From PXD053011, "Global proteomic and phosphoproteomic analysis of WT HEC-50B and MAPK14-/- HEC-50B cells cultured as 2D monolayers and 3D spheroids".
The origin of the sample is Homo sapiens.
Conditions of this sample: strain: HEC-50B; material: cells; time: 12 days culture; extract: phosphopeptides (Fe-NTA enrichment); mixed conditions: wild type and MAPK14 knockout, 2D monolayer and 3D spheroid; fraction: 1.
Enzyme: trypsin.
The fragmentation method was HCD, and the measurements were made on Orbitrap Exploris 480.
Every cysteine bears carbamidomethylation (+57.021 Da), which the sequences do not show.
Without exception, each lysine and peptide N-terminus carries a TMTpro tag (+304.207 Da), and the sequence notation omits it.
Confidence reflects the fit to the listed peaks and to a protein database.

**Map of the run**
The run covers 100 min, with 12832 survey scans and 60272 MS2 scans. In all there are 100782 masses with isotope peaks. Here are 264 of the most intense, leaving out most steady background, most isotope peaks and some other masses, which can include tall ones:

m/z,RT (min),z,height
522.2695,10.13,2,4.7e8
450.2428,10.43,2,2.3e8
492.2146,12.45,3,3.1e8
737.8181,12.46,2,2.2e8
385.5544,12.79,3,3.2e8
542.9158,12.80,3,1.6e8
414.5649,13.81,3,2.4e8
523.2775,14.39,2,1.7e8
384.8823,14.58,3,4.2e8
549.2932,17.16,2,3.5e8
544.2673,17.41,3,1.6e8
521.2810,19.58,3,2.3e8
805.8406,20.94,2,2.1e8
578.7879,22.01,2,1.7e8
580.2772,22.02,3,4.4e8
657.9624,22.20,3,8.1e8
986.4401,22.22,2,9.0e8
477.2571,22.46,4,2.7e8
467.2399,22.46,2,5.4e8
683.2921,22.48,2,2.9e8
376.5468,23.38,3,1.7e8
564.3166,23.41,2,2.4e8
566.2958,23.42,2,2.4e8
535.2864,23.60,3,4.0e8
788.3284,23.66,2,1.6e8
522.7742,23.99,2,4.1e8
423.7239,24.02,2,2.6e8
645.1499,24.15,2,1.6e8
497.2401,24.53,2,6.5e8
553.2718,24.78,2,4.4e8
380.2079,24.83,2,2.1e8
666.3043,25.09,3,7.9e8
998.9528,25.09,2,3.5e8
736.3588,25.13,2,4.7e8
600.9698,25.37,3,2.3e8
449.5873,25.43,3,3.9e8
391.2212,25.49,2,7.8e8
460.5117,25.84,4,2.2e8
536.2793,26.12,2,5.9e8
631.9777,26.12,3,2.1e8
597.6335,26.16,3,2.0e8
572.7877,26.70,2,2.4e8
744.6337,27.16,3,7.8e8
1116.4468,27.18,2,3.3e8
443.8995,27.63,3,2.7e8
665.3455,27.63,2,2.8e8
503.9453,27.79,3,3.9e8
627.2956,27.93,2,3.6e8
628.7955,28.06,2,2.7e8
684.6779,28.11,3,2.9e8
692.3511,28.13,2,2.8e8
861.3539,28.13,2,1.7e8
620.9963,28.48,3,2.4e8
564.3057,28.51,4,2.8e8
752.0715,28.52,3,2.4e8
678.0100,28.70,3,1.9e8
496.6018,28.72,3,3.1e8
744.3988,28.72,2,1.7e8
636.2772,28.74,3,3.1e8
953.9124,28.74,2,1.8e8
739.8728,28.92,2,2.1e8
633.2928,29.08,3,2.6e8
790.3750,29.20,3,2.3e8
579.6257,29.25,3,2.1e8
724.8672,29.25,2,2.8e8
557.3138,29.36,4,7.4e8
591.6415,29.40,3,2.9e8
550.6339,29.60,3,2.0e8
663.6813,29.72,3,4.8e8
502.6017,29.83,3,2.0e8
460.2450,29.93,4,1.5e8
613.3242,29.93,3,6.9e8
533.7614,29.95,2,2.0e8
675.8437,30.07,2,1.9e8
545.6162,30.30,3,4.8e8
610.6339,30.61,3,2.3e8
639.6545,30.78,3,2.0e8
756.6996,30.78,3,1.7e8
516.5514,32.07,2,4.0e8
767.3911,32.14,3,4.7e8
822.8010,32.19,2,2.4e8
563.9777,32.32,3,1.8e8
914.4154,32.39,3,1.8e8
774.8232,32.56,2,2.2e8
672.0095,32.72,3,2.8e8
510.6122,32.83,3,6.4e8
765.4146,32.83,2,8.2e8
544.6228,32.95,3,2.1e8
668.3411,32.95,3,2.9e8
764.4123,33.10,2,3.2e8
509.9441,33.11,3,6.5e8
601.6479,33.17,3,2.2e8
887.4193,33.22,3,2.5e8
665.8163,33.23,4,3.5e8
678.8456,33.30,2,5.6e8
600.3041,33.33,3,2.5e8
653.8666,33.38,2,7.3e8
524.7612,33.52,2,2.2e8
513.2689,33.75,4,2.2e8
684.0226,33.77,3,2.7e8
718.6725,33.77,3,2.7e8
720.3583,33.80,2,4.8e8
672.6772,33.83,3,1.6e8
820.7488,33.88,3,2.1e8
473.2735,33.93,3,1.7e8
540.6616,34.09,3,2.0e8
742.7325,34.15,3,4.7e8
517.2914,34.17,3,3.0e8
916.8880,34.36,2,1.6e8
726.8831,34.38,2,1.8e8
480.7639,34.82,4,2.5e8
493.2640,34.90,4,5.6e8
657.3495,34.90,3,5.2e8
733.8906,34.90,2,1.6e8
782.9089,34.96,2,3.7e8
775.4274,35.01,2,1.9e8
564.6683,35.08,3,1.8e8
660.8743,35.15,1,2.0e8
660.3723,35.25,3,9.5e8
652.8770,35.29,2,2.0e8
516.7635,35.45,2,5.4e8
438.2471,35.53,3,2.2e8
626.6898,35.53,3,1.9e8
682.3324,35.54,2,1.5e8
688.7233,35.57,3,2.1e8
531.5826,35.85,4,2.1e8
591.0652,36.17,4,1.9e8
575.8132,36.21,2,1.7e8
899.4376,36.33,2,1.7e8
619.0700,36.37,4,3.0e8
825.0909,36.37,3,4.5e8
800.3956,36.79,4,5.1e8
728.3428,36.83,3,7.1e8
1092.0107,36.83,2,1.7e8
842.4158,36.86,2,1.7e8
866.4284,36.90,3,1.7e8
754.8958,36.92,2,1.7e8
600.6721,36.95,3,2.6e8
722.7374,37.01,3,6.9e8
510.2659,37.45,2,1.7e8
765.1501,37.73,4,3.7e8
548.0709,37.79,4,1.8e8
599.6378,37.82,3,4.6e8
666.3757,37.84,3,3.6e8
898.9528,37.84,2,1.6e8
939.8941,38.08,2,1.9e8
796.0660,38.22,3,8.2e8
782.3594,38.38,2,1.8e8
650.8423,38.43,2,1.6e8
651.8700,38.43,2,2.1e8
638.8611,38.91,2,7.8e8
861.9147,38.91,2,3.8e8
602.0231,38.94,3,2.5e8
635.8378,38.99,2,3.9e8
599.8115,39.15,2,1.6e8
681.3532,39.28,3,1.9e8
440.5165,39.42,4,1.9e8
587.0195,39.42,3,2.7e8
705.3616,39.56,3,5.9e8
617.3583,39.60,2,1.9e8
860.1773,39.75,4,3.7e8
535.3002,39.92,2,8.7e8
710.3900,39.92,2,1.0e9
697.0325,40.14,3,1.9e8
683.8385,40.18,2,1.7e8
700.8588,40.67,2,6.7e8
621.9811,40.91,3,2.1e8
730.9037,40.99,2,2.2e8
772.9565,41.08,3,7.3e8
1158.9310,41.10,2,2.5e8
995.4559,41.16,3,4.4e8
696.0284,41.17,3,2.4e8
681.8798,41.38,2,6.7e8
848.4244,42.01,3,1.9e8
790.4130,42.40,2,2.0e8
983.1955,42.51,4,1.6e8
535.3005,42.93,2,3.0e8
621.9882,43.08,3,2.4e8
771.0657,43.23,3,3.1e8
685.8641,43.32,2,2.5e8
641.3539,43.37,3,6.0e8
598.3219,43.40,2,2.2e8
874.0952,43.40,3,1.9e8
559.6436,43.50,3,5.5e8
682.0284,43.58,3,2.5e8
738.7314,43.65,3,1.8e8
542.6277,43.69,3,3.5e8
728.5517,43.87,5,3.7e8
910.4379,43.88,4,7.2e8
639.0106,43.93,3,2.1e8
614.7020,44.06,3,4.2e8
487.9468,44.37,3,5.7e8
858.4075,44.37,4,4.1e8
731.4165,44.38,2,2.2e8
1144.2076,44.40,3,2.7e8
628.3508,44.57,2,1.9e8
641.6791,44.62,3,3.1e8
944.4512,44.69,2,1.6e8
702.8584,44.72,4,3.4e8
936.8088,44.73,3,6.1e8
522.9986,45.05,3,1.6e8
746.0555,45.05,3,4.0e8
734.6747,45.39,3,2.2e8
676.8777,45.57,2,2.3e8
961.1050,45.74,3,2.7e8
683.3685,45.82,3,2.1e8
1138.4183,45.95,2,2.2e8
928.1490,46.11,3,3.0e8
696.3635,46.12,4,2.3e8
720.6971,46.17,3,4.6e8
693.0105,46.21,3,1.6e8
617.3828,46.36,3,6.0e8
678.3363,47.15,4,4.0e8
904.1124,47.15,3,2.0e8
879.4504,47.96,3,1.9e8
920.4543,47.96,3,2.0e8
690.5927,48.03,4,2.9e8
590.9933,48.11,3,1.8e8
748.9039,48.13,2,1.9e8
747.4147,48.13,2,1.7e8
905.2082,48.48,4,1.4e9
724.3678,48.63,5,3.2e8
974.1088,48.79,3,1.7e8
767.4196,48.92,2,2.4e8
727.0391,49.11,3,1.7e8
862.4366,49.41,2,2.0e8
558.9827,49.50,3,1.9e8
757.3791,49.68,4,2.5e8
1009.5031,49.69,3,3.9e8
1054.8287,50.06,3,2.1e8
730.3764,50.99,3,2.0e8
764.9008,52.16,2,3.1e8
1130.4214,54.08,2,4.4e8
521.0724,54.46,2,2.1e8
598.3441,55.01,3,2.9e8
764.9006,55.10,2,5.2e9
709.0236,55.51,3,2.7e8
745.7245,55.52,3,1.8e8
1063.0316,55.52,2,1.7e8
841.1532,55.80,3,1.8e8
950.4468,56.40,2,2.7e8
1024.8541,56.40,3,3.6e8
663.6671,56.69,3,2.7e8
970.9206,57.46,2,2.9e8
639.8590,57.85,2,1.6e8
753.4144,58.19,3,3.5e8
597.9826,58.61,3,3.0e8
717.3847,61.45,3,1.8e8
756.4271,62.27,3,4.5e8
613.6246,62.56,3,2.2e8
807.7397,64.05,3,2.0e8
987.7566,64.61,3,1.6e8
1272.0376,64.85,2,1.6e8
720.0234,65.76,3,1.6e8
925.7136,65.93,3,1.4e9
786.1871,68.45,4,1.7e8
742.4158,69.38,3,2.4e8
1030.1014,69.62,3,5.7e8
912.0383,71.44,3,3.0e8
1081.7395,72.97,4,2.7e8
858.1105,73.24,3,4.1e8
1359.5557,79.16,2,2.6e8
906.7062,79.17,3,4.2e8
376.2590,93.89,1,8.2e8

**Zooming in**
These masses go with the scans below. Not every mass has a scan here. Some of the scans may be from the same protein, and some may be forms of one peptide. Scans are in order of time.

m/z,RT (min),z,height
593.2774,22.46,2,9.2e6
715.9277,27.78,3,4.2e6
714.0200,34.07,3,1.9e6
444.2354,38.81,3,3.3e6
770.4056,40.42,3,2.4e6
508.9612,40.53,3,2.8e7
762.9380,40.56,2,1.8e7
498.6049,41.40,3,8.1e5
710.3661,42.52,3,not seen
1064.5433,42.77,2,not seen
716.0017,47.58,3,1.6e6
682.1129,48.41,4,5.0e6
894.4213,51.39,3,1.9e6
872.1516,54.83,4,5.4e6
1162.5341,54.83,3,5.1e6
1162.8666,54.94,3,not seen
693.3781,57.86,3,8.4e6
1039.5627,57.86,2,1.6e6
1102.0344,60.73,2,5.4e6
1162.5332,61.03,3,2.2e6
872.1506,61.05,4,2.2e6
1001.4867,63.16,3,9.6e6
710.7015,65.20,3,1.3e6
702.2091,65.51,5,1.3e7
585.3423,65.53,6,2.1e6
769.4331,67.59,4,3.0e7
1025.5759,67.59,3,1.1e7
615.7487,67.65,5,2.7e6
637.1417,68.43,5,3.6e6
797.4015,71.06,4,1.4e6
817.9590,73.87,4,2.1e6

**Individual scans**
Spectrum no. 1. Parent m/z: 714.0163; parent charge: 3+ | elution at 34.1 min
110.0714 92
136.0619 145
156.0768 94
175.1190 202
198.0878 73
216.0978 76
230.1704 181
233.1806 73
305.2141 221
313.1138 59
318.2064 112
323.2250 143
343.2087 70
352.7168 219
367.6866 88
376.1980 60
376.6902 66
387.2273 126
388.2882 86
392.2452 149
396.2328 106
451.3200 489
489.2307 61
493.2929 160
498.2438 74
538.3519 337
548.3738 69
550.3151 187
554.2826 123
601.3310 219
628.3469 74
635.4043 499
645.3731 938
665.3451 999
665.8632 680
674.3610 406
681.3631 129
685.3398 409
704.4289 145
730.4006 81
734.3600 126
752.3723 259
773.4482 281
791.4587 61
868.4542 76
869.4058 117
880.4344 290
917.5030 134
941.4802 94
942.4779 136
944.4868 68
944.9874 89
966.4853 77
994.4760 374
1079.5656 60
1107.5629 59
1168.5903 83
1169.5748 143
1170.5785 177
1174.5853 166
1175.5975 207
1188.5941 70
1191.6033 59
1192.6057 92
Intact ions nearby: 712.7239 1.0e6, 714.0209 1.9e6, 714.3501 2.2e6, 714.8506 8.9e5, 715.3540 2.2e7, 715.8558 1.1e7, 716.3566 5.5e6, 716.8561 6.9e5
Peak identities: y1 = 451.32 | y2 = 538.35 | y3 = 635.40 | y3^2+ = 318.21 | b1 = 392.25 | b2 = 493.29 | b3 = 550.32 | b4 = 665.35 | b5 = 752.37 | b6 = 880.43 | b7 = 994.48 | b8 = 1107.56 | y4-98 = 704.43 | y4-98^2+ = 352.72 | y5-98 = 791.46 | y5-98^2+ = 396.23 | b5-18 = 734.36 | a7 = 966.49 | a8 = 1079.57 | precursor-98^3+ = 681.36 | cleaved tag = 305.21
Proposed peptide: STGDSQNLGSSS[Phospho]PSK
Conf.: 0.98
Source protein: Growth arrest-specific protein 7 (GAS7, O60861)

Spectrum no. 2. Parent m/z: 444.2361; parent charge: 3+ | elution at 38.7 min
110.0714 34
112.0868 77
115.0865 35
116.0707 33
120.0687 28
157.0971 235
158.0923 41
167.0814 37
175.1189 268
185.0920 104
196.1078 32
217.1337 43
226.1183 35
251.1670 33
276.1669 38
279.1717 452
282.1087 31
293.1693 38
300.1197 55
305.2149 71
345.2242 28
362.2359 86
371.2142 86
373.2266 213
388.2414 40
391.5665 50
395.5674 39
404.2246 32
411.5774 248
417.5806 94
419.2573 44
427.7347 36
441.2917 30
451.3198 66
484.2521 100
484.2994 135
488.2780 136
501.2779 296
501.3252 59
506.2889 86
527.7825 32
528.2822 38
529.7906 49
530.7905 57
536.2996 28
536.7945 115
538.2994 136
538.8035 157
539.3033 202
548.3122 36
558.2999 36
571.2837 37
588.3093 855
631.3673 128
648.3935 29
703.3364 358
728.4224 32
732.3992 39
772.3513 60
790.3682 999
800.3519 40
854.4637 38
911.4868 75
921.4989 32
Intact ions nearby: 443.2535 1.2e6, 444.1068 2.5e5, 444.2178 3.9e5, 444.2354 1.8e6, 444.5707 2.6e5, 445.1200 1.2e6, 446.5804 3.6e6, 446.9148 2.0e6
Peak identities: y1 = 175.12 | y3 = 388.24 | y4 = 501.33 | y4^2+ = 251.17 | y5 = 648.39 | y6^2+ = 373.23 | b1 = 362.24 | b2 = 419.26 | y1-17 = 158.09 | y3-17 = 371.21 | y4-17 = 484.30 | y5-17 = 631.37 | y6-17 = 728.42 | b3-98 = 488.28 | b5-98 = 732.40 | precursor-98^3+ = 411.58 | imm(R-17) = 112.09 | cleaved tag = 305.21
Proposed peptide: GGS[Phospho]PFLGRR
Conf.: 0.99
Source protein: Vinexin (SORBS3, O60504)

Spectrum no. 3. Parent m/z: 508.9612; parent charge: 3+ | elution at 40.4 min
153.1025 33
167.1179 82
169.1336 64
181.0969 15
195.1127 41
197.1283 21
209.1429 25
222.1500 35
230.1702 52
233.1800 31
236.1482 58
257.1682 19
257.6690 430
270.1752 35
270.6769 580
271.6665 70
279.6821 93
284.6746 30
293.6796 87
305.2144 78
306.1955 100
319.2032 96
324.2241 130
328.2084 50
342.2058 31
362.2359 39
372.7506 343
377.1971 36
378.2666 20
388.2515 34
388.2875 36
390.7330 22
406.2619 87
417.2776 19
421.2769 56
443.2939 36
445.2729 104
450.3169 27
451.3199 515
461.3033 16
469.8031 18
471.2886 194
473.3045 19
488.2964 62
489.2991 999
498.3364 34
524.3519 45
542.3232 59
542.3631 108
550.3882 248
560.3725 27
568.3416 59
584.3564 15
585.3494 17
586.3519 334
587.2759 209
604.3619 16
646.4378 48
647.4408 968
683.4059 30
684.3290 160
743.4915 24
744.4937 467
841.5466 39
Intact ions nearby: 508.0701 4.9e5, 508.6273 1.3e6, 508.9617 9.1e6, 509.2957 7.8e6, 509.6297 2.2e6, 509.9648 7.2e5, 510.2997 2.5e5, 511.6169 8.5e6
Peak identities: y1 = 451.32 | y2 = 550.39 | y3 = 647.44 | y3^2+ = 324.22 | y4 = 744.49 | y4^2+ = 372.75 | y5 = 841.55 | y5^2+ = 421.28 | y6^2+ = 469.80 | b1 = 406.26 | b2 = 587.28 | b3 = 684.33 | b2-98 = 489.30 | b3-98 = 586.35 | b4-98 = 683.41 | a1 = 378.27 | internal PP-28 = 167.12 | internal PV-28 = 169.13 | internal PP = 195.11 | internal PV = 197.13 | cleaved tag = 305.21
Proposed peptide: TT[Phospho]PPPPVK
Conf.: 0.98
Source protein: NCK-interacting protein with SH3 domain (NCKIPSD, Q9NZQ3)

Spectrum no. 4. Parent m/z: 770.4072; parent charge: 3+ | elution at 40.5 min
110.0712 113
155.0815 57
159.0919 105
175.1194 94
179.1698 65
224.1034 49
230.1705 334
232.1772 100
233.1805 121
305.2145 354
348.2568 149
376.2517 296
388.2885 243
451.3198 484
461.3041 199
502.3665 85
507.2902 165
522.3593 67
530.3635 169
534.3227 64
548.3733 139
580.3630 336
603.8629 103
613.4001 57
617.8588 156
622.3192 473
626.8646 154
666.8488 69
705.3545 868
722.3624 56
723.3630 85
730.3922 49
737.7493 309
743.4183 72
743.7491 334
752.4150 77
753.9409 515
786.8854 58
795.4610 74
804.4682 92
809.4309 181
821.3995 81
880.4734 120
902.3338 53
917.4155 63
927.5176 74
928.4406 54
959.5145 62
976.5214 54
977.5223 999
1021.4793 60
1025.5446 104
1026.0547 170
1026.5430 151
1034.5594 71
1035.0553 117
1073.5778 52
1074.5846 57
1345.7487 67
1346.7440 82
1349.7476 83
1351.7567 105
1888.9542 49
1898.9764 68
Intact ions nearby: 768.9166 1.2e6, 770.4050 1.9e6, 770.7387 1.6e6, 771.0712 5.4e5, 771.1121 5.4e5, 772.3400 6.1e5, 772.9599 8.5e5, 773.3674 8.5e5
Peak identities: y1 = 451.32 | y2 = 580.36 | y4 = 752.42 | y5 = 809.43 | y6 = 880.47 | y7 = 977.52 | y9^2+ = 753.94 | b1 = 376.25 | b2 = 507.29 | b3 = 622.32 | b6^2+ = 666.85 | y7-18 = 959.51 | y10-98^2+ = 795.46 | b4-98 = 705.35 | b6-98^2+ = 617.86 | a1 = 348.26 | precursor-98^3+ = 737.75 | internal PK-28 = 502.37 | internal PK = 530.36 | cleaved tag = 305.21
Proposed peptide: AMDT[Phospho]PKPAGGDEK
Conf.: 0.99
Source protein: Proliferation marker protein Ki-67 (MKI67, P46013)

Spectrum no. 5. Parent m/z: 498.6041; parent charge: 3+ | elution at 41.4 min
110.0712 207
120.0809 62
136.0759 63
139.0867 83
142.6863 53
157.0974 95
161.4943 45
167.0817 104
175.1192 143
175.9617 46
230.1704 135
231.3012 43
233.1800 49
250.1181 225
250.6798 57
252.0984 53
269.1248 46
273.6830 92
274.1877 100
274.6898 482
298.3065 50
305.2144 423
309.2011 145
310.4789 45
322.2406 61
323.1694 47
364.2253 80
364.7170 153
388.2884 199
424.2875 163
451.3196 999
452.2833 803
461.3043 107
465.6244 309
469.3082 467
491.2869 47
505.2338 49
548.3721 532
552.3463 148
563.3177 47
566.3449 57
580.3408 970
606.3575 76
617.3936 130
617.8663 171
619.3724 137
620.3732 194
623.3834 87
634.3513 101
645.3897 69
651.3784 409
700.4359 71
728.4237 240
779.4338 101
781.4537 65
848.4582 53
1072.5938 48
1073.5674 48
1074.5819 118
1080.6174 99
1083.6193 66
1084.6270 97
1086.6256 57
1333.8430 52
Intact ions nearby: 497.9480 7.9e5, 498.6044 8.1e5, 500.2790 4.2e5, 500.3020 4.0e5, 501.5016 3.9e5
Peak identities: y1 = 451.32 | y2 = 548.37 | y2^2+ = 274.69 | b1 = 452.28 | b2 = 580.34 | b3 = 651.38 | b4 = 779.43 | y3-98 = 617.39 | y3-98^2+ = 309.20 | b2-17 = 563.32 | b3-17 = 634.35 | b5-98 = 848.46 | a1 = 424.29 | a2 = 552.35 | a3 = 623.38 | imm(F) = 120.08 | cleaved tag = 305.21
Proposed peptide: FQAQS[Phospho]PK
Conf.: 0.99
Source protein: Vinexin (SORBS3, O60504)

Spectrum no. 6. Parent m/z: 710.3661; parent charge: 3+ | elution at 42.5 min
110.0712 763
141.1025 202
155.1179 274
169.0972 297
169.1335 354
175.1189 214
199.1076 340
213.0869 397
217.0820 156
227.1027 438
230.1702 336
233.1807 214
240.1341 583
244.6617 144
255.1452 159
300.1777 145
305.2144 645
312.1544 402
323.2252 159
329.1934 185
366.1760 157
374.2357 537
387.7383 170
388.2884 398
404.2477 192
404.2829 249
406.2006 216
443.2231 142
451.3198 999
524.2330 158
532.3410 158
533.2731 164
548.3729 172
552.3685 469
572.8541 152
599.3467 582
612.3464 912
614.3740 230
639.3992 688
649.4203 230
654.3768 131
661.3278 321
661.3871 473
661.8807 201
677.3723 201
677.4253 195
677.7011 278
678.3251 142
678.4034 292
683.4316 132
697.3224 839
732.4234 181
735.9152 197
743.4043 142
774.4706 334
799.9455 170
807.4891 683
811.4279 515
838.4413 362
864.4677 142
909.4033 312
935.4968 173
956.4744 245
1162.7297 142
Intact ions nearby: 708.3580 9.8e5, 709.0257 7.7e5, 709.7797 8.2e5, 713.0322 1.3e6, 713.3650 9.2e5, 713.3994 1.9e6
Peak identities: y1 = 451.32 | y2 = 552.37 | y3 = 639.40 | y5 = 807.49 | y5^2+ = 404.25 | b3 = 697.32 | b5 = 909.40 | b3-98 = 599.35 | b5-98 = 811.43 | precursor-98^3+ = 677.37 | internal DPV = 312.15 | internal PDPVD = 524.23 | cleaved tag = 305.21 | precursor-98^3+ iso1 = 677.70
Proposed peptide: S[Phospho]PQPDPVDTPASTK selected as M+1
Conf.: 0.90
Source protein: Proliferation marker protein Ki-67 (MKI67, P46013)

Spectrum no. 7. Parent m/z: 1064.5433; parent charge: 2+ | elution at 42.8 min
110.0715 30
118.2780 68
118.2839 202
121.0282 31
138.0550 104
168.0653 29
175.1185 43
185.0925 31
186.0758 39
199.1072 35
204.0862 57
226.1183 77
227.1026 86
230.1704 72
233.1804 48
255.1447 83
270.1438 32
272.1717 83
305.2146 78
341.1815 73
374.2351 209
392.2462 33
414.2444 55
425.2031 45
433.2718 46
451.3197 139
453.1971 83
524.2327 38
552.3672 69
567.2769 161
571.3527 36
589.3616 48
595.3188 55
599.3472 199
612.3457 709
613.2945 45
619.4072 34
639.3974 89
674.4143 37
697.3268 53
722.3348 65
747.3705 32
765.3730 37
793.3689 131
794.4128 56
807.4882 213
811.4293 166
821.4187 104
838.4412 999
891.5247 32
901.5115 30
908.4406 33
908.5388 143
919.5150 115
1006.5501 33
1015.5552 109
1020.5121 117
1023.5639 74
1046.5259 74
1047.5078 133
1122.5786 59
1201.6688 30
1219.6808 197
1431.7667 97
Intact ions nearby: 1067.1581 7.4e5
Peak identities: y1 = 451.32 | y2 = 552.37 | y3 = 639.40 | y5 = 807.49 | y6 = 908.54 | y7 = 1023.56 | y9 = 1219.68 | y11 = 1431.77 | b3 = 697.33 | y9-18 = 1201.67 | b3-98 = 599.35 | b5-98 = 811.43 | b8-98 = 1122.58 | precursor-98^2+ = 1015.56 | internal TPA = 270.14 | internal PDPVD = 524.23 | cleaved tag = 305.21
Proposed peptide: S[Phospho]PQPDPVDTPASTK
Conf.: 0.99
Source protein: Proliferation marker protein Ki-67 (MKI67, P46013)

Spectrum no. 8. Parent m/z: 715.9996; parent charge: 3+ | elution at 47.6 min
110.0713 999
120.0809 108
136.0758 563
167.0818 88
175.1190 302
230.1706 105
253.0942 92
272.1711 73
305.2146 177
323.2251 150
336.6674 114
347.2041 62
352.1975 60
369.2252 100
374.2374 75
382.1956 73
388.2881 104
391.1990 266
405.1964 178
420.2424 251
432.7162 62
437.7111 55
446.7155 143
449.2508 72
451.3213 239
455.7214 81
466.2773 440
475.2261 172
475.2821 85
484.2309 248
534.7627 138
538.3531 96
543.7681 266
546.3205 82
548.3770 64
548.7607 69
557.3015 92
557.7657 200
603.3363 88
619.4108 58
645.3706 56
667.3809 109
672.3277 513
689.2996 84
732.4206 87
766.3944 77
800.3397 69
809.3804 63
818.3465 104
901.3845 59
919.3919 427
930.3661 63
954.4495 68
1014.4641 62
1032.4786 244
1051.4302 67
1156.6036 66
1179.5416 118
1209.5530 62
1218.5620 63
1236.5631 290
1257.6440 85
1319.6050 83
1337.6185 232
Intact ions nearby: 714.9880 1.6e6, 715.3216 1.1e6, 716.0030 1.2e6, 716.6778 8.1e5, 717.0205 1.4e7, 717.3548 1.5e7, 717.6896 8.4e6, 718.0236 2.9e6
Peak identities: y1 = 175.12 | y3 = 347.20 | y5 = 689.30 | y6 = 818.35 | y7 = 919.39 | y8 = 1032.48 | y9 = 1179.54 | y10 = 1236.56 | y11 = 1337.62 | b1 = 420.24 | b2 = 557.30 | b3 = 672.33 | b3^2+ = 336.67 | b4 = 809.38 | b4^2+ = 405.20 | b5^2+ = 455.72 | b6^2+ = 484.23 | b7^2+ = 557.77 | y6-18 = 800.34 | y7-18 = 901.38 | y8-18 = 1014.46 | y10-18 = 1218.56 | y11-18 = 1319.61 | b5-18^2+ = 446.72 | b6-18^2+ = 475.23 | b7-18^2+ = 548.76 | internal HD = 253.09 | imm(H) = 110.07 | imm(F) = 120.08 | imm(Y) = 136.08 | cleaved tag = 305.21
Proposed peptide: DHDHTGFLTEY[Phospho]VATR
Conf.: 0.99
Source protein: Mitogen-activated protein kinase 1 (MAPK1, P28482)

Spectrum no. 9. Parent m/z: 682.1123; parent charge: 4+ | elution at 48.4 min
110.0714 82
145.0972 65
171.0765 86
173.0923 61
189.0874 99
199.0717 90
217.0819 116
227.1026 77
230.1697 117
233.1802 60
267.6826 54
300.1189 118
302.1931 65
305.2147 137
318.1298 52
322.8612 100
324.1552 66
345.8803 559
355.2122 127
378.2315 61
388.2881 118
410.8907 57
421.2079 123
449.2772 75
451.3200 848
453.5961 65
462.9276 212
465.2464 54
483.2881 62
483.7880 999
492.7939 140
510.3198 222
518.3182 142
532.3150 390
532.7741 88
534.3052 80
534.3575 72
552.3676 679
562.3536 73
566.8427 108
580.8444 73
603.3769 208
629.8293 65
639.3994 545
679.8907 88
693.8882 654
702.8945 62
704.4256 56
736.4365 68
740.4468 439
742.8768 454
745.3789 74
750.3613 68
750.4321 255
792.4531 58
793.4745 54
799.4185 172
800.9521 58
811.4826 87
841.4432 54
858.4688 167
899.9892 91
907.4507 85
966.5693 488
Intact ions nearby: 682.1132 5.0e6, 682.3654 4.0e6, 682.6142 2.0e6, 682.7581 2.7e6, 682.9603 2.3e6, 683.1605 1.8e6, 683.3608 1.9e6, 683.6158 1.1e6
Peak identities: y1 = 451.32 | y2 = 552.37 | y3 = 639.40 | y4 = 740.45 | y5 = 811.48 | b1 = 465.25 | b2^2+ = 449.28 | b3^2+ = 532.77 | b5^2+ = 629.83 | b7^2+ = 742.88 | b8^2+ = 799.42 | b10^2+ = 907.45 | y2-18 = 534.36 | y2-18^2+ = 267.68 | y5-18 = 793.47 | b3-98 = 966.57 | b3-98^2+ = 483.79 | b4-98^2+ = 532.32 | b5-98^2+ = 580.84 | b7-98^2+ = 693.89 | b8-98^2+ = 750.43 | b9-98^2+ = 800.95 | b10-98^2+ = 858.47 | internal TA-28 = 145.10 | internal TS-18 = 171.08 | internal TA = 173.09 | internal TS = 189.09 | internal TD-18 = 199.07 | internal TD = 217.08 | internal PE = 227.10 | internal TDT-18 = 300.12 | internal TDT = 318.13 | internal PPE = 324.16 | internal PPPE = 421.21 | cleaved tag = 305.21
Proposed peptide: CKS[Phospho]PPPELTDTATSTK
Conf.: 0.99
Source protein: Proliferation marker protein Ki-67 (MKI67, P46013)

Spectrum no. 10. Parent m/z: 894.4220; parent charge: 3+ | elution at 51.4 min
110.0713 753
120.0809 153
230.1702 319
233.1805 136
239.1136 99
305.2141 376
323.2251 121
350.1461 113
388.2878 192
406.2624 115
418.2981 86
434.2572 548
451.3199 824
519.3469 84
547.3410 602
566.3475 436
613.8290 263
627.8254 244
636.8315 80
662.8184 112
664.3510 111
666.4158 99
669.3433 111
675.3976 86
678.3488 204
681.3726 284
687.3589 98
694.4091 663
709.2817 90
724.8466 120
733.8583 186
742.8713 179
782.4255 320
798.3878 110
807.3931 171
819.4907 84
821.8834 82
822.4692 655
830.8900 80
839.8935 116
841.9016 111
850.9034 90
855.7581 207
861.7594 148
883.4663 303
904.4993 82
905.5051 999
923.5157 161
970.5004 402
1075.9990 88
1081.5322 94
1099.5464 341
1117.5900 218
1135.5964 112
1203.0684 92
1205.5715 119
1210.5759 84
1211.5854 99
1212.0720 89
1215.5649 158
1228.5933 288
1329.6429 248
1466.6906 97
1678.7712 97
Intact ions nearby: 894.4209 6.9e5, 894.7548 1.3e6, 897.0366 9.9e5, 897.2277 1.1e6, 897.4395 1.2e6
Peak identities: y1 = 451.32 | y2 = 566.35 | y3 = 681.37 | y4 = 782.43 | y5 = 883.47 | y6 = 970.50 | y7 = 1099.55 | y8 = 1228.59 | y9 = 1329.64 | y10 = 1466.69 | y10^2+ = 733.86 | y12 = 1678.77 | y12^2+ = 839.89 | b1 = 434.26 | b2 = 547.34 | b3 = 694.41 | b4 = 822.47 | b7 = 1215.56 | y3-17 = 664.35 | y7-18 = 1081.53 | y8-18 = 1210.58 | y10-18^2+ = 724.85 | y12-18^2+ = 830.89 | b5-98 = 905.51 | b7-98 = 1117.59 | b8-98^2+ = 627.83 | b9-98^2+ = 678.35 | b10-98^2+ = 742.87 | b11-98^2+ = 807.39 | b12-98^2+ = 850.90 | a1 = 406.26 | a2 = 519.35 | a3 = 666.42 | precursor-98^3+ = 861.76 | internal HT = 239.11 | internal PDH = 350.15 | internal PDHTEE = 709.28 | imm(H) = 110.07 | imm(F) = 120.08 | cleaved tag = 305.21 | y8-18 iso1 = 1211.59
Proposed peptide: ELFQT[Phospho]PDHTEESTTDDK
Conf.: 0.95
Source protein: Proliferation marker protein Ki-67 (MKI67, P46013)

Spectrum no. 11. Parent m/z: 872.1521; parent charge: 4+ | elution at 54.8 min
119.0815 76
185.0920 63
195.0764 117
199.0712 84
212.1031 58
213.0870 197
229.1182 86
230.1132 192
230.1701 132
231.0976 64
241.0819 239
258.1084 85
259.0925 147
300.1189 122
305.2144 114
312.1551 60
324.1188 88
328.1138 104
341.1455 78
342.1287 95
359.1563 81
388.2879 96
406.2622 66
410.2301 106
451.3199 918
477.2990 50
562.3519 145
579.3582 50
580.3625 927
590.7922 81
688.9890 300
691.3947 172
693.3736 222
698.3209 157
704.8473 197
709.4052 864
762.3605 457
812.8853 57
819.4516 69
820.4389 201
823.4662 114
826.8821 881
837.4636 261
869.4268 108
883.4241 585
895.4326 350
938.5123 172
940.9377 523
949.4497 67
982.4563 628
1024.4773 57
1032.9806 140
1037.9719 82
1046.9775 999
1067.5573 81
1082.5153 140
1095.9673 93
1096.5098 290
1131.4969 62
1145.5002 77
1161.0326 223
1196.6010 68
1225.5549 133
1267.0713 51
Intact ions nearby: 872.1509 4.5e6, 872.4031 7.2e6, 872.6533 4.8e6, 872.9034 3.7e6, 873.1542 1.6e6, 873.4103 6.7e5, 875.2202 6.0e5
Peak identities: y1 = 451.32 | y2 = 580.36 | y3 = 709.41 | y4 = 837.46 | y5 = 938.51 | y6 = 1067.56 | y7 = 1196.60 | b1 = 406.26 | b2 = 477.30 | b4 = 693.37 | b6 = 895.43 | b7 = 1024.48 | b8^2+ = 590.79 | b10^2+ = 704.85 | b11^2+ = 762.36 | b12^2+ = 826.88 | b13^2+ = 883.42 | b14^2+ = 940.94 | b16^2+ = 1095.97 | b17^2+ = 1145.50 | y2-18 = 562.35 | y3-18 = 691.39 | y4-18 = 819.45 | y4-17 = 820.44 | y4-18^2+ = 410.23 | b15-98^2+ = 982.46 | b16-98^2+ = 1046.98 | b17-98^2+ = 1096.51 | b18-98^2+ = 1161.03 | b19-98^2+ = 1225.55 | internal TQ-18 = 212.10 | internal ET-18 = 213.09 | internal ID = 229.12 | internal TQ = 230.11 | internal ET = 231.10 | internal EE-18 = 241.08 | internal QE = 258.11 | internal EE = 259.09 | internal ETQ-18 = 341.15 | internal ETQ = 359.16 | cleaved tag = 305.21
Proposed peptide: TATDSDERIDDEIDT[Phospho]EVEETQEEK
Conf.: 0.99
Source protein: Zinc finger CCCH domain-containing protein 8 (ZC3H8, Q8N5P1)

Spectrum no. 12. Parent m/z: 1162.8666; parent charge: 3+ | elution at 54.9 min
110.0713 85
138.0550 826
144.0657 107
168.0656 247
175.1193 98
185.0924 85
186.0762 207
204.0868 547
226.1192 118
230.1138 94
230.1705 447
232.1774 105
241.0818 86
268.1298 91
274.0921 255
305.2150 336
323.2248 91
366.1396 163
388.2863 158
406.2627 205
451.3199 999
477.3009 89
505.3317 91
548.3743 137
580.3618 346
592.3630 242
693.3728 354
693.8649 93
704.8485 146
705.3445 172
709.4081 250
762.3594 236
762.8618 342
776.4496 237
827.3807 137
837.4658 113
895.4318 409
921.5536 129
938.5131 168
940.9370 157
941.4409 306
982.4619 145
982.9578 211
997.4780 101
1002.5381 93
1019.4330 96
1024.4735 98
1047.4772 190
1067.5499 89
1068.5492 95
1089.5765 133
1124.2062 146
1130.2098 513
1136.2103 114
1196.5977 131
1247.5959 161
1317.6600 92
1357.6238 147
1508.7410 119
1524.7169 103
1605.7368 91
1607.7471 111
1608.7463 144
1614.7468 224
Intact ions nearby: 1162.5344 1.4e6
Peak identities: y1 = 451.32 | y2 = 580.36 | y3 = 709.41 | y4 = 837.47 | y5 = 938.51 | y6 = 1067.55 | y7 = 1196.60 | y10 = 1605.74 | b1 = 406.26 | b2 = 477.30 | b4 = 693.37 | b6 = 895.43 | b7 = 1024.47 | b10^2+ = 704.85 | b11^2+ = 762.36 | b14^2+ = 940.94 | b15-98^2+ = 982.46 | cleaved tag = 305.22 | b10^2+ iso1 = 705.34 | b11^2+ iso1 = 762.86 | b14^2+ iso1 = 941.44 | b15-98^2+ iso1 = 982.96 | y6 iso1 = 1068.55
Proposed peptide: TATDSDERIDDEIDT[Phospho]EVEETQEEK selected as M+1
Conf.: 0.99
Source protein: Zinc finger CCCH domain-containing protein 8 (ZC3H8, Q8N5P1)

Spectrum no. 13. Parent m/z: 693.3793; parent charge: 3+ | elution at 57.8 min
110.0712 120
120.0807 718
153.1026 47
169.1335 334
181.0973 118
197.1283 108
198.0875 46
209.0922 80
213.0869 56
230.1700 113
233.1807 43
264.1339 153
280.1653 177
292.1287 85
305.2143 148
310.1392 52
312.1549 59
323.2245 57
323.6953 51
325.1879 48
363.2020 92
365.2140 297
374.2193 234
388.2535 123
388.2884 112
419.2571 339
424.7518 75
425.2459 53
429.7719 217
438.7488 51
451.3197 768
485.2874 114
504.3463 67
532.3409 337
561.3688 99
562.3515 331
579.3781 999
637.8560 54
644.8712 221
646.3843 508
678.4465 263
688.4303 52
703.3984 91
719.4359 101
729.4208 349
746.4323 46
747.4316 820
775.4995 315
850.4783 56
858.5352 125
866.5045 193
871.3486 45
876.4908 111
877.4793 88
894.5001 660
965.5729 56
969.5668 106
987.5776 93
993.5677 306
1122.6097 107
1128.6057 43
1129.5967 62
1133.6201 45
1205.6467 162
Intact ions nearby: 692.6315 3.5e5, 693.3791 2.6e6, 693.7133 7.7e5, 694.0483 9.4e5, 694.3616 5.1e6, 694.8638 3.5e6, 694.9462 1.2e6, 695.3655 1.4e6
Peak identities: y1 = 451.32 | y2 = 579.38 | y3 = 678.45 | y4 = 775.50 | y4^2+ = 388.25 | b1 = 419.26 | b2 = 532.34 | b3 = 646.38 | b4 = 747.43 | b5 = 894.50 | b6 = 993.57 | b7 = 1122.61 | y2-18 = 561.37 | y2-17 = 562.35 | y5-98 = 858.54 | y5-98^2+ = 429.77 | y6-98 = 987.58 | b4-18 = 729.42 | b5-18 = 876.49 | b5-17 = 877.48 | b8-98 = 1205.65 | a2 = 504.35 | a4 = 719.44 | a5 = 866.50 | a6 = 965.57 | internal PV-28 = 169.13 | internal PV = 197.13 | internal PVQ = 325.19 | imm(F) = 120.08 | cleaved tag = 305.21
Proposed peptide: NINTFVET[Phospho]PVQK
Conf.: 0.99
Source protein: Proliferation marker protein Ki-67 (MKI67, P46013)

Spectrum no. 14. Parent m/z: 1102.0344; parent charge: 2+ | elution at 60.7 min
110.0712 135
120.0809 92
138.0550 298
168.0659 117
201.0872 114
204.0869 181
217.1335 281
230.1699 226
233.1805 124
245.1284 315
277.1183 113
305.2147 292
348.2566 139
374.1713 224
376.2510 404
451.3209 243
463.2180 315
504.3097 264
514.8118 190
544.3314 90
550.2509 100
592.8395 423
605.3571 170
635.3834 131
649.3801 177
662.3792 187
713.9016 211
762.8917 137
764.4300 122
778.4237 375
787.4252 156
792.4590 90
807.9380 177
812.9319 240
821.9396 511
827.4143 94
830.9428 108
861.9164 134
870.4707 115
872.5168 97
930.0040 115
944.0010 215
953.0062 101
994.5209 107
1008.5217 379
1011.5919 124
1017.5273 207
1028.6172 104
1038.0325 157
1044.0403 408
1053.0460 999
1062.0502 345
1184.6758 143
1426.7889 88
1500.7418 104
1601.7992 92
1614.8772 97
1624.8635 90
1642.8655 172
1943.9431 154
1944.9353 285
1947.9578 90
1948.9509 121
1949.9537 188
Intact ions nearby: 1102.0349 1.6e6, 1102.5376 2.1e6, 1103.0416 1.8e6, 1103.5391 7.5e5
Peak identities: y4 = 463.22 | y5 = 550.25 | b1 = 376.25 | b2 = 504.31 | b3 = 605.36 | b4 = 662.38 | b6 = 872.52 | b7 = 1028.62 | b11^2+ = 762.89 | b12^2+ = 827.41 | y2-18 = 201.09 | y14-98 = 1500.74 | b7-17 = 1011.59 | b9-98 = 1184.68 | b9-98^2+ = 592.84 | b10-98^2+ = 649.38 | b11-98 = 1426.79 | b11-98^2+ = 713.90 | b12-98^2+ = 778.42 | b13-98 = 1642.87 | b13-98^2+ = 821.94 | b13-18^2+ = 861.92 | b14-98^2+ = 870.47 | b15-98^2+ = 944.00 | b16-98^2+ = 1008.52 | a1 = 348.26 | precursor-98^2+ = 1053.05 | internal PF-28 = 217.13 | internal PF = 245.13 | internal FE = 277.12 | internal PFE = 374.17 | imm(F) = 120.08 | cleaved tag = 305.21
Proposed peptide: AQTGPLRSS[Phospho]LEESPFEA
Conf.: 0.80
Other candidates: AQTGPLRS[Phospho]SLEESPFEA (0.20)
Localization is not certain.
Source protein: Magnesium-dependent phosphatase 1 (MDP1, Q86V88)

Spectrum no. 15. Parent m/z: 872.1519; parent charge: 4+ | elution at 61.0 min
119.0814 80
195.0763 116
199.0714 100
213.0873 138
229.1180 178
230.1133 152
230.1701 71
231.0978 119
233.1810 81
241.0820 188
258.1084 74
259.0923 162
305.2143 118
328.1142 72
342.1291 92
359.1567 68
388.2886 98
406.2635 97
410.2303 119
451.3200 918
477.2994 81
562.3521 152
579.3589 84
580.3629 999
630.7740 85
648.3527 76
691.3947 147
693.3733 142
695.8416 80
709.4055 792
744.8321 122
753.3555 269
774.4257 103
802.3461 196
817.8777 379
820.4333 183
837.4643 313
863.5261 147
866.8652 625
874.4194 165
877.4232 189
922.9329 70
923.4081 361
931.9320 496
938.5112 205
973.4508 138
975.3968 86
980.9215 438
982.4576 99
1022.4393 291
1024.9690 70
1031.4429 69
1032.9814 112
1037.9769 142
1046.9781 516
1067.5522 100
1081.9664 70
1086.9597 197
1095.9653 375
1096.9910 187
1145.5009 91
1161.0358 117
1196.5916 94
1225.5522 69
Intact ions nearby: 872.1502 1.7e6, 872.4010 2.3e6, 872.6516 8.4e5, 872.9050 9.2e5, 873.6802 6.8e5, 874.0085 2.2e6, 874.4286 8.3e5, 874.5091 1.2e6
The same precursor as scan 11, but 6 min later. A modification may sit on another residue here, which would move the fragments between the two sites. Recurring here: scan 11's b17^2+, y1, y2, y3, y4, y5, y6 and y7.
Peak identities: y1 = 451.32 | y2 = 580.36 | y3 = 709.41 | y4 = 837.46 | y5 = 938.51 | y6 = 1067.55 | y7 = 1196.59 | b1 = 406.26 | b2 = 477.30 | b4 = 693.37 | b6 = 975.40 | b8^2+ = 630.77 | b10^2+ = 744.83 | b11^2+ = 802.35 | b12^2+ = 866.87 | b13^2+ = 923.41 | b14^2+ = 980.92 | b15^2+ = 1031.44 | b16^2+ = 1095.97 | b17^2+ = 1145.50 | y2-18 = 562.35 | y3-18 = 691.39 | y4-17 = 820.43 | y4-18^2+ = 410.23 | b10-98^2+ = 695.84 | b11-98^2+ = 753.36 | b12-98^2+ = 817.88 | b13-98^2+ = 874.42 | b14-98^2+ = 931.93 | b15-98^2+ = 982.46 | b15-18^2+ = 1022.44 | b16-98^2+ = 1046.98 | b16-18^2+ = 1086.96 | b18-98^2+ = 1161.04 | b19-98^2+ = 1225.55 | internal TE-18 = 213.09 | internal ID = 229.12 | internal TQ = 230.11 | internal TE = 231.10 | internal EE-18 = 241.08 | internal QE = 258.11 | internal EE = 259.09 | internal ETQ = 359.16 | cleaved tag = 305.21
Proposed peptide: TATDS[Phospho]DERIDDEIDTEVEETQEEK
Conf.: 0.90
Other candidates: TAT[Phospho]DSDERIDDEIDTEVEETQEEK (0.05)
Localization is not certain.
Source protein: Zinc finger CCCH domain-containing protein 8 (ZC3H8, Q8N5P1)

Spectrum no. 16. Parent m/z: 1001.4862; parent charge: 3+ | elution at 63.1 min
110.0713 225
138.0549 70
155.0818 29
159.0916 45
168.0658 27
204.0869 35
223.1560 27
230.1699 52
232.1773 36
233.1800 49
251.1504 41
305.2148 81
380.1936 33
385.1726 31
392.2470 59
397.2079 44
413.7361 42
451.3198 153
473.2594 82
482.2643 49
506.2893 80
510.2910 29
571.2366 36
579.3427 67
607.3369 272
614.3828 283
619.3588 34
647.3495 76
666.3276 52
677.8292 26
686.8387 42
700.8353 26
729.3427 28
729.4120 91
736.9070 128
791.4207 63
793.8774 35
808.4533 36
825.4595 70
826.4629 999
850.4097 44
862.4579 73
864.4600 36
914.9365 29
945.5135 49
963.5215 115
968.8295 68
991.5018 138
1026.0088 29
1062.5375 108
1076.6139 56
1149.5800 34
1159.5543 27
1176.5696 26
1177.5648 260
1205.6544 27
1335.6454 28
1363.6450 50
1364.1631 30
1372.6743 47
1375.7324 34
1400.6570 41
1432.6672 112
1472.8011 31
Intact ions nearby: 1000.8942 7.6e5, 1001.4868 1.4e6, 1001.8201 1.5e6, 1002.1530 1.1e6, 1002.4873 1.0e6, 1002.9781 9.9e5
Peak identities: y1 = 451.32 | y2 = 614.38 | y3 = 729.41 | y4 = 826.46 | y4^2+ = 413.74 | y5 = 963.52 | y5^2+ = 482.26 | y6 = 1076.61 | y7 = 1205.65 | y10 = 1472.80 | y10^2+ = 736.91 | b1 = 392.25 | b2 = 506.29 | b3 = 607.34 | b5 = 791.42 | b6 = 862.46 | b7 = 991.50 | b8 = 1062.54 | b9 = 1177.56 | b10 = 1363.65 | y4-18 = 808.45 | y5-18 = 945.51 | y5-18^2+ = 473.26 | y12-98^2+ = 864.46 | y18-98^2+ = 1149.58 | b9-18 = 1159.55 | b11-98 = 1432.67 | a3 = 579.34 | a10 = 1335.65 | precursor-98^3+ = 968.83 | internal PG = 155.08 | internal LH-28 = 223.16 | internal LH = 251.15 | internal ELH = 380.19 | internal PSAE = 385.17 | internal PGLE = 397.21 | internal PGLEL = 510.29 | internal PSAEAD = 571.24 | internal PGLELH = 647.35 | imm(H) = 110.07 | imm(W) = 159.09 | cleaved tag = 305.21
Proposed peptide: SNTPSAEADWS[Phospho]PGLELHPDYK
Conf.: 0.99
Source protein: Deoxynucleoside triphosphate triphosphohydrolase SAMHD1 (SAMHD1, Q9Y3Z3)

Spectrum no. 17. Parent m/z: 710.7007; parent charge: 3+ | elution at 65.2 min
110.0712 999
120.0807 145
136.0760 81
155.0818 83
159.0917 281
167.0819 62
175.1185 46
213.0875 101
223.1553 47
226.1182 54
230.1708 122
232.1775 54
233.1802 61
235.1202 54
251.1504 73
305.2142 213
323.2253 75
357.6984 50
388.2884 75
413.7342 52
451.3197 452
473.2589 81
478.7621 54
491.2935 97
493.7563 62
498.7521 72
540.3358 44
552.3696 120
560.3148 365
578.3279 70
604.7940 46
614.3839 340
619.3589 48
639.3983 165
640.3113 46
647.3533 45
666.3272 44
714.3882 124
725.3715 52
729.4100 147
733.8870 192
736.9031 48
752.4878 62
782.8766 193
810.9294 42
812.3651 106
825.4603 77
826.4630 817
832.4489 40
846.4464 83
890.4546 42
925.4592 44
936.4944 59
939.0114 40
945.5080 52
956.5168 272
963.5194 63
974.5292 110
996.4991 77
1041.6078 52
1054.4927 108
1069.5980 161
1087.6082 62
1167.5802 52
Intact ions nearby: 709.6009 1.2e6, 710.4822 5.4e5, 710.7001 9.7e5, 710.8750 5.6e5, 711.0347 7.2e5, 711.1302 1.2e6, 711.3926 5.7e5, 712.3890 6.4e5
Compared with scan 16, this peptide measures about 872.36 Da lighter. Recurring here: scan 16's y1, y2, y3, y4, y4^2+, y5 and y10^2+. Shifted by that mass: that scan's b10 to 491.29 (b1 here).
Peak identities: y1 = 451.32 | y2 = 614.38 | y3 = 729.41 | y4 = 826.46 | y4^2+ = 413.73 | y5 = 963.52 | y10^2+ = 736.90 | b1 = 491.29 | b4 = 812.37 | b6 = 1054.49 | b7 = 1167.58 | y5-18 = 945.51 | y5-18^2+ = 473.26 | b2-98 = 560.31 | b4-98 = 714.39 | b6-98 = 956.52 | b7-98 = 1069.60 | internal PG = 155.08 | internal PD = 213.09 | internal LH-28 = 223.16 | internal HP = 235.12 | internal LH = 251.15 | internal PGLELH = 647.35 | imm(H) = 110.07 | imm(Y) = 136.08 | imm(W) = 159.09 | cleaved tag = 305.21
Proposed peptide: WS[Phospho]PGLELHPDYK
Conf.: 0.99
Source protein: Deoxynucleoside triphosphate triphosphohydrolase SAMHD1 (SAMHD1, Q9Y3Z3)

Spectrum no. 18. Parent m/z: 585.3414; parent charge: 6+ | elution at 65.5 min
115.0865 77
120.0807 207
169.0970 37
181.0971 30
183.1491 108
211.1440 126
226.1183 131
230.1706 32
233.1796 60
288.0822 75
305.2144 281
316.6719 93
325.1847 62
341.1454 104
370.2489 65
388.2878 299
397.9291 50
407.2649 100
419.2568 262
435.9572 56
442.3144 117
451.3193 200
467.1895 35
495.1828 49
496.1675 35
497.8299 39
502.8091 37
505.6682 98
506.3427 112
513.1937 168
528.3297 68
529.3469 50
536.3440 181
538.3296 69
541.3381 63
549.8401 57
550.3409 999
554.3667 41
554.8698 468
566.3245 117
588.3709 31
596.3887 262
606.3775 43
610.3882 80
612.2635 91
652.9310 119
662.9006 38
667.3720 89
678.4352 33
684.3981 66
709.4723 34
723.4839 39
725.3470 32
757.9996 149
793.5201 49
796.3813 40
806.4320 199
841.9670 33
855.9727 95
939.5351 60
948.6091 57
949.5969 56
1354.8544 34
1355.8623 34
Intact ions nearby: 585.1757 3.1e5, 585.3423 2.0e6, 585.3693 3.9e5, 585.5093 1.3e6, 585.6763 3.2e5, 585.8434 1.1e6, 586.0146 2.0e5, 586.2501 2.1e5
Peak identities: y1 = 451.32 | y2^2+ = 442.31 | y3^2+ = 506.34 | y4^2+ = 554.87 | y4^3+ = 370.25 | y8^3+ = 538.33 | b1 = 419.26 | b2 = 566.32 | b3 = 667.37 | b4^2+ = 550.34 | b6^2+ = 662.90 | b9^2+ = 806.43 | b10^2+ = 855.97 | y3-17^2+ = 497.83 | y5-98^2+ = 596.39 | y6-98^2+ = 652.93 | y7-98^2+ = 709.47 | y8-98^2+ = 758.00 | y9-98^2+ = 793.52 | b4-18^2+ = 541.34 | internal AP = 169.10 | internal PL-28 = 183.15 | internal PL = 211.14 | internal PQ = 226.12 | internal DGD = 288.08 | internal PQD = 341.15 | internal PQDGD = 513.19 | internal PQDGDV = 612.26 | imm(F) = 120.08 | cleaved tag = 305.21
Proposed peptide: NFTKPQDGDVIAPLIT[Phospho]PQKK
Conf.: 0.99
Source protein: Deoxynucleoside triphosphate triphosphohydrolase SAMHD1 (SAMHD1, Q9Y3Z3)

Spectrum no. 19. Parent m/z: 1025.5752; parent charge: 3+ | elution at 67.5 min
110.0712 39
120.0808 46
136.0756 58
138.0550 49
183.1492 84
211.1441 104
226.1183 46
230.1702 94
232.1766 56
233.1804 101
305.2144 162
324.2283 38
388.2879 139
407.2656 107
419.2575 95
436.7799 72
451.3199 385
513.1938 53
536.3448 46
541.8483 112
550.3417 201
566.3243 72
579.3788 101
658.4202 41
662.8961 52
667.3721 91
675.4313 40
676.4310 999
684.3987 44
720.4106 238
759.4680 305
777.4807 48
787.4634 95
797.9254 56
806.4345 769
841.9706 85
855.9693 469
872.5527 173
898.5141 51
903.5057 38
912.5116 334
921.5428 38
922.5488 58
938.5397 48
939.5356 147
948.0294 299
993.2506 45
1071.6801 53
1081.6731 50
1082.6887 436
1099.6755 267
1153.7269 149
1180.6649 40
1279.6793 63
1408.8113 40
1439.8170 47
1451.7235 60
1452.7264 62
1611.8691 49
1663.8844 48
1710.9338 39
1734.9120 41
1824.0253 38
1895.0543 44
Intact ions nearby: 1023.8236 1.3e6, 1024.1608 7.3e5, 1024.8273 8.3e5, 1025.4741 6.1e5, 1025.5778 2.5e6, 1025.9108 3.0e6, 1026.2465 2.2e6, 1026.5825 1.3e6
Compared with scan 18, the neutral mass is about 432.30 Da lighter. Recurring here: scan 18's b1, b2, b3, b4^2+, b6^2+, b9^2+, b10^2+ and y1.
Peak identities: y1 = 451.32 | y2 = 579.38 | y3 = 676.43 | y7 = 1180.66 | b1 = 419.26 | b2 = 566.32 | b3 = 667.37 | b4 = 1099.68 | b4^2+ = 550.34 | b6^2+ = 662.90 | b7 = 1439.82 | b7^2+ = 720.41 | b9 = 1611.87 | b9^2+ = 806.43 | b10 = 1710.93 | b10^2+ = 855.97 | b11 = 1824.03 | b11^2+ = 912.51 | b12 = 1895.05 | b12^2+ = 948.03 | y3-18 = 658.42 | y4-98 = 759.47 | y5-98 = 872.55 | y5-98^2+ = 436.78 | y7-98 = 1082.69 | y7-98^2+ = 541.85 | y8-98 = 1153.73 | y15-98^2+ = 939.54 | b4-18 = 1081.67 | b9-17^2+ = 797.93 | b11-18^2+ = 903.51 | a4 = 1071.68 | internal PL-28 = 183.15 | internal PL = 211.14 | internal PQ = 226.12 | internal PLI = 324.23 | internal PQDGD = 513.19 | imm(F) = 120.08 | cleaved tag = 305.21
Proposed peptide: NFTKPQDGDVIAPLIT[Phospho]PQK
Conf.: 0.99
Source protein: Deoxynucleoside triphosphate triphosphohydrolase SAMHD1 (SAMHD1, Q9Y3Z3)

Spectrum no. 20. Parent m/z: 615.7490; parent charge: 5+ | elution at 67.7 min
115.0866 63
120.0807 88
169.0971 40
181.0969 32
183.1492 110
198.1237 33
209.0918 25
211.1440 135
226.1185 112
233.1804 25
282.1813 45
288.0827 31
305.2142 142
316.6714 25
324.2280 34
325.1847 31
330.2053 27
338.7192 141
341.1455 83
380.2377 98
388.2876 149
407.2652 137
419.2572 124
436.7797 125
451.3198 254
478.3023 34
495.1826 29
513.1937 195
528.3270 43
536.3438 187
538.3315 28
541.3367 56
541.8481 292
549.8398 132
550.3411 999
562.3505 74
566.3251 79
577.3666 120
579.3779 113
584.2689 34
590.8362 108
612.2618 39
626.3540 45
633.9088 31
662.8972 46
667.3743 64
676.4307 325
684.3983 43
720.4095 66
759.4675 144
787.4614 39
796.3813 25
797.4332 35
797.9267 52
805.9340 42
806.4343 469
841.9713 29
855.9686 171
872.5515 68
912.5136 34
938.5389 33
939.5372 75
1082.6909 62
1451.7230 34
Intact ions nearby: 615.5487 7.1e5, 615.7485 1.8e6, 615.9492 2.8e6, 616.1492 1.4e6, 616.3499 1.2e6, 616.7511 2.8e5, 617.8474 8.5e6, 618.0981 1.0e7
Same neutral mass as scan 19, in a different charge state and at about the same time. Recurring here: that scan's b6^2+, b7^2+, b9^2+, b10^2+, b11^2+, y1, y2 and y3.
Peak identities: y1 = 451.32 | y2 = 579.38 | y3 = 676.43 | y3^2+ = 338.72 | y7^2+ = 590.84 | y8^2+ = 626.35 | b1 = 419.26 | b2 = 566.33 | b3 = 667.37 | b4^2+ = 550.34 | b6^2+ = 662.90 | b7^2+ = 720.41 | b9^2+ = 806.43 | b10^2+ = 855.97 | b11^2+ = 912.51 | y2-17 = 562.35 | y3-17^2+ = 330.21 | y4-98 = 759.47 | y4-98^2+ = 380.24 | y5-98 = 872.55 | y5-98^2+ = 436.78 | y7-98 = 1082.69 | y7-98^2+ = 541.85 | y8-98^2+ = 577.37 | y9-98^2+ = 633.91 | y15-98^2+ = 939.54 | b4-18^2+ = 541.34 | b9-18^2+ = 797.43 | b9-17^2+ = 797.93 | a2 = 538.33 | internal AP = 169.10 | internal PL-28 = 183.15 | internal PQ-28 = 198.12 | internal PL = 211.14 | internal PQ = 226.12 | internal IAP = 282.18 | internal DGD = 288.08 | internal PLI = 324.23 | internal PQD = 341.15 | internal PQDGD = 513.19 | internal PQDGDV = 612.26 | imm(F) = 120.08 | cleaved tag = 305.21
Proposed peptide: NFTKPQDGDVIAPLIT[Phospho]PQK
Conf.: 0.99
Source protein: Deoxynucleoside triphosphate triphosphohydrolase SAMHD1 (SAMHD1, Q9Y3Z3)

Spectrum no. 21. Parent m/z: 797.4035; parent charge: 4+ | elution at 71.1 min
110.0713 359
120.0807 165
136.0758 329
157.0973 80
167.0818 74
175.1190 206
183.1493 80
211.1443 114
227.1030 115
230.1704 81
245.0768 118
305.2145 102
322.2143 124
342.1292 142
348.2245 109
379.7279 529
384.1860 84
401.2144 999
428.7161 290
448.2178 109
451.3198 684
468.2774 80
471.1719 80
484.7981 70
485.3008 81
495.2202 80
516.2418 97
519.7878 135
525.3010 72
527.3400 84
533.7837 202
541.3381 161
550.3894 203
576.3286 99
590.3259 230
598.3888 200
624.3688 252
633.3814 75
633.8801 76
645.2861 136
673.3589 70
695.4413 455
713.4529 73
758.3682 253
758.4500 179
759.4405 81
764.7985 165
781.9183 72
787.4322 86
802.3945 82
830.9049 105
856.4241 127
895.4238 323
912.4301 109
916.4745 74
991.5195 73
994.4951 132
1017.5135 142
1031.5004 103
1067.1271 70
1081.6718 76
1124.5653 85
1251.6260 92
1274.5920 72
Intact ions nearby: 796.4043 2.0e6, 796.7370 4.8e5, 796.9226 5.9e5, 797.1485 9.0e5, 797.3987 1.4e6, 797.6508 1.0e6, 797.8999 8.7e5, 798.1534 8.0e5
Peak identities: y1 = 175.12 | y3 = 401.21 | y4 = 516.24 | y5 = 645.29 | y6 = 758.37 | y7 = 895.42 | y7^2+ = 448.22 | y8 = 994.50 | y11 = 1251.63 | b4 = 856.42 | b4^2+ = 428.72 | b6^2+ = 533.78 | b7^2+ = 590.33 | y3-17 = 384.19 | b3-98^2+ = 322.21 | b4-98 = 758.45 | b4-98^2+ = 379.73 | b6-98^2+ = 484.80 | b7-98 = 1081.67 | b7-98^2+ = 541.34 | b9-98^2+ = 633.38 | b9-18^2+ = 673.36 | internal PL-28 = 183.15 | internal PL = 211.14 | internal PE = 227.10 | internal ED = 245.08 | internal PED = 342.13 | internal PEDE = 471.17 | internal HLED = 495.22 | imm(H) = 110.07 | cleaved tag = 305.21 | b6-98^2+ iso1 = 485.30 | b9-98^2+ iso1 = 633.88
Proposed peptide: RLS[Phospho]DPLLPSPEDETGSLVHLEDPER selected as M+1
Conf.: 0.99
Source protein: Protein phosphatase Slingshot homolog 1 (SSH1, Q8WYL5)

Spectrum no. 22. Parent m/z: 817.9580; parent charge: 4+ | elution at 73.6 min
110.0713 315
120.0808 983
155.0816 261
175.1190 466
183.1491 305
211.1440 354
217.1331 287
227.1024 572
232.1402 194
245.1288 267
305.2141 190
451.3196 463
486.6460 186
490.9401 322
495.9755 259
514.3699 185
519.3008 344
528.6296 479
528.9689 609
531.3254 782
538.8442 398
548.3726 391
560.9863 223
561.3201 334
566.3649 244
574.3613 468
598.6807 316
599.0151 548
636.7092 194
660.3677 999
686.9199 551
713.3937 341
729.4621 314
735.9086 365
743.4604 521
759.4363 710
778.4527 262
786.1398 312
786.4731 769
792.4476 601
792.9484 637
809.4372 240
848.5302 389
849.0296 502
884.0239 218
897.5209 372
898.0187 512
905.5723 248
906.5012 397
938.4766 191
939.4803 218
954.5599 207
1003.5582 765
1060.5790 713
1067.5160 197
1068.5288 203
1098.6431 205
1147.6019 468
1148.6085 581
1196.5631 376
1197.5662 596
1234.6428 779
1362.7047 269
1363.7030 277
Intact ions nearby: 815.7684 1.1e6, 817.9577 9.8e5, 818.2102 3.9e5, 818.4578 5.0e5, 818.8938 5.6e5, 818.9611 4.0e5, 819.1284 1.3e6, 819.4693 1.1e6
Peak identities: y1 = 175.12 | y5 = 531.33 | y6 = 660.37 | y7 = 759.44 | y8 = 906.50 | y9 = 1003.56 | y10 = 1060.58 | y11 = 1147.60 | y12 = 1234.64 | y13 = 1362.70 | b7^2+ = 735.91 | b7^3+ = 490.94 | b8^2+ = 792.45 | b9^3+ = 560.99 | b10^2+ = 897.52 | b10^3+ = 598.68 | b4-98^2+ = 538.84 | b5-98^2+ = 574.36 | b7-98^2+ = 686.92 | b8-98^2+ = 743.46 | b10-98^2+ = 848.53 | internal GP = 155.08 | internal LP-28 = 183.15 | internal LP = 211.14 | internal PF-28 = 217.13 | internal PF = 245.13 | imm(F) = 120.08 | cleaved tag = 305.21 | b9^3+ iso1 = 561.32 | b10^3+ iso1 = 599.02 | b8^2+ iso1 = 792.95 | b10-98^2+ iso1 = 849.03 | b10^2+ iso1 = 898.02 | y11 iso1 = 1148.61 | y13 iso1 = 1363.70
Proposed peptide: RKNS[Phospho]APQLPLLQSSGPFVEGSIVR
Conf.: 0.99
Source protein: Structural maintenance of chromosomes protein 5 (SMC5, Q8IY18)

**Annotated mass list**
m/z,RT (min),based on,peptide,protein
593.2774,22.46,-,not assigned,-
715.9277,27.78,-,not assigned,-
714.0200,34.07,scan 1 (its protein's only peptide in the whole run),STGDSQNLGSSS[Phospho]PSK,GAS7 (rests on one peptide)
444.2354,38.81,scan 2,GGS[Phospho]PFLGRR,SORBS3
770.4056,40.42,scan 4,AMDT[Phospho]PKPAGGDEK,MKI67
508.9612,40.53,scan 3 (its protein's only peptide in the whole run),TT[Phospho]PPPPVK,NCKIPSD (rests on one peptide)
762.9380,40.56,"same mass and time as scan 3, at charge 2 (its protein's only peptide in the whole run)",TT[Phospho]PPPPVK,NCKIPSD (rests on one peptide)
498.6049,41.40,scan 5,FQAQS[Phospho]PK,SORBS3
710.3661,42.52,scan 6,S[Phospho]PQPDPVDTPASTK selected as M+1,MKI67
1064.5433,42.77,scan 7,S[Phospho]PQPDPVDTPASTK,MKI67
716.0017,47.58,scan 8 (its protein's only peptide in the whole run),DHDHTGFLTEY[Phospho]VATR,MAPK1 (rests on one peptide)
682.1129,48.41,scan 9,CKS[Phospho]PPPELTDTATSTK,MKI67
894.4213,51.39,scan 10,ELFQT[Phospho]PDHTEESTTDDK,MKI67
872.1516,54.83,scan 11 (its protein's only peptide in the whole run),TATDSDERIDDEIDT[Phospho]EVEETQEEK,ZC3H8 (rests on one peptide)
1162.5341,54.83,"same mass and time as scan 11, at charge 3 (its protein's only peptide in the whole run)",TATDSDERIDDEIDT[Phospho]EVEETQEEK,ZC3H8 (rests on one peptide)
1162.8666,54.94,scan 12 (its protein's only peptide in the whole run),TATDSDERIDDEIDT[Phospho]EVEETQEEK selected as M+1,ZC3H8 (rests on one peptide)
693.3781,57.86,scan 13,NINTFVET[Phospho]PVQK,MKI67
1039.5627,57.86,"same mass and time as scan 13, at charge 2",NINTFVET[Phospho]PVQK,MKI67
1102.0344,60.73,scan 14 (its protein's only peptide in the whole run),AQTGPLRSS[Phospho]LEESPFEA (site uncertain),MDP1 (rests on one peptide)
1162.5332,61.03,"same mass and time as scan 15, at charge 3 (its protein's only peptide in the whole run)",TATDS[Phospho]DERIDDEIDTEVEETQEEK (site uncertain),ZC3H8 (rests on one peptide)
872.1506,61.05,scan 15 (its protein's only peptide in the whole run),TATDS[Phospho]DERIDDEIDTEVEETQEEK (site uncertain),ZC3H8 (rests on one peptide)
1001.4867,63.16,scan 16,SNTPSAEADWS[Phospho]PGLELHPDYK,SAMHD1
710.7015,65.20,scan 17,WS[Phospho]PGLELHPDYK,SAMHD1
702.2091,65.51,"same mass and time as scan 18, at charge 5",NFTKPQDGDVIAPLIT[Phospho]PQKK,SAMHD1
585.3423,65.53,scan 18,NFTKPQDGDVIAPLIT[Phospho]PQKK,SAMHD1
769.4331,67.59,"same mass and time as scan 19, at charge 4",NFTKPQDGDVIAPLIT[Phospho]PQK,SAMHD1
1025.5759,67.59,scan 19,NFTKPQDGDVIAPLIT[Phospho]PQK,SAMHD1
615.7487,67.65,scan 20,NFTKPQDGDVIAPLIT[Phospho]PQK,SAMHD1
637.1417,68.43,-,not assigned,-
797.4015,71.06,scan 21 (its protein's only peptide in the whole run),RLS[Phospho]DPLLPSPEDETGSLVHLEDPER selected as M+1,SSH1 (rests on one peptide)
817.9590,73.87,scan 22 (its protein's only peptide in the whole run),RKNS[Phospho]APQLPLLQSSGPFVEGSIVR,SMC5 (rests on one peptide)

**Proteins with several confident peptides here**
- Scans 2 and 5: 2 peptides of Vinexin (SORBS3, O60504). These scans cover residues 346-354 and 391-397 of its 671 residues.
- Scans 4, 6, 7, 9, 10 and 13: 5 peptides of Proliferation marker protein Ki-67 (MKI67, P46013). These scans cover residues 2081-2097, 2265-2277, 2344-2357, 2399-2410 and 2586-2601 of its 3256 residues.
- Scans 16, 17, 18, 19 and 20: 4 peptides of Deoxynucleoside triphosphate triphosphohydrolase SAMHD1 (SAMHD1, Q9Y3Z3). These scans cover residues 23-43 and 577-596 of its 626 residues.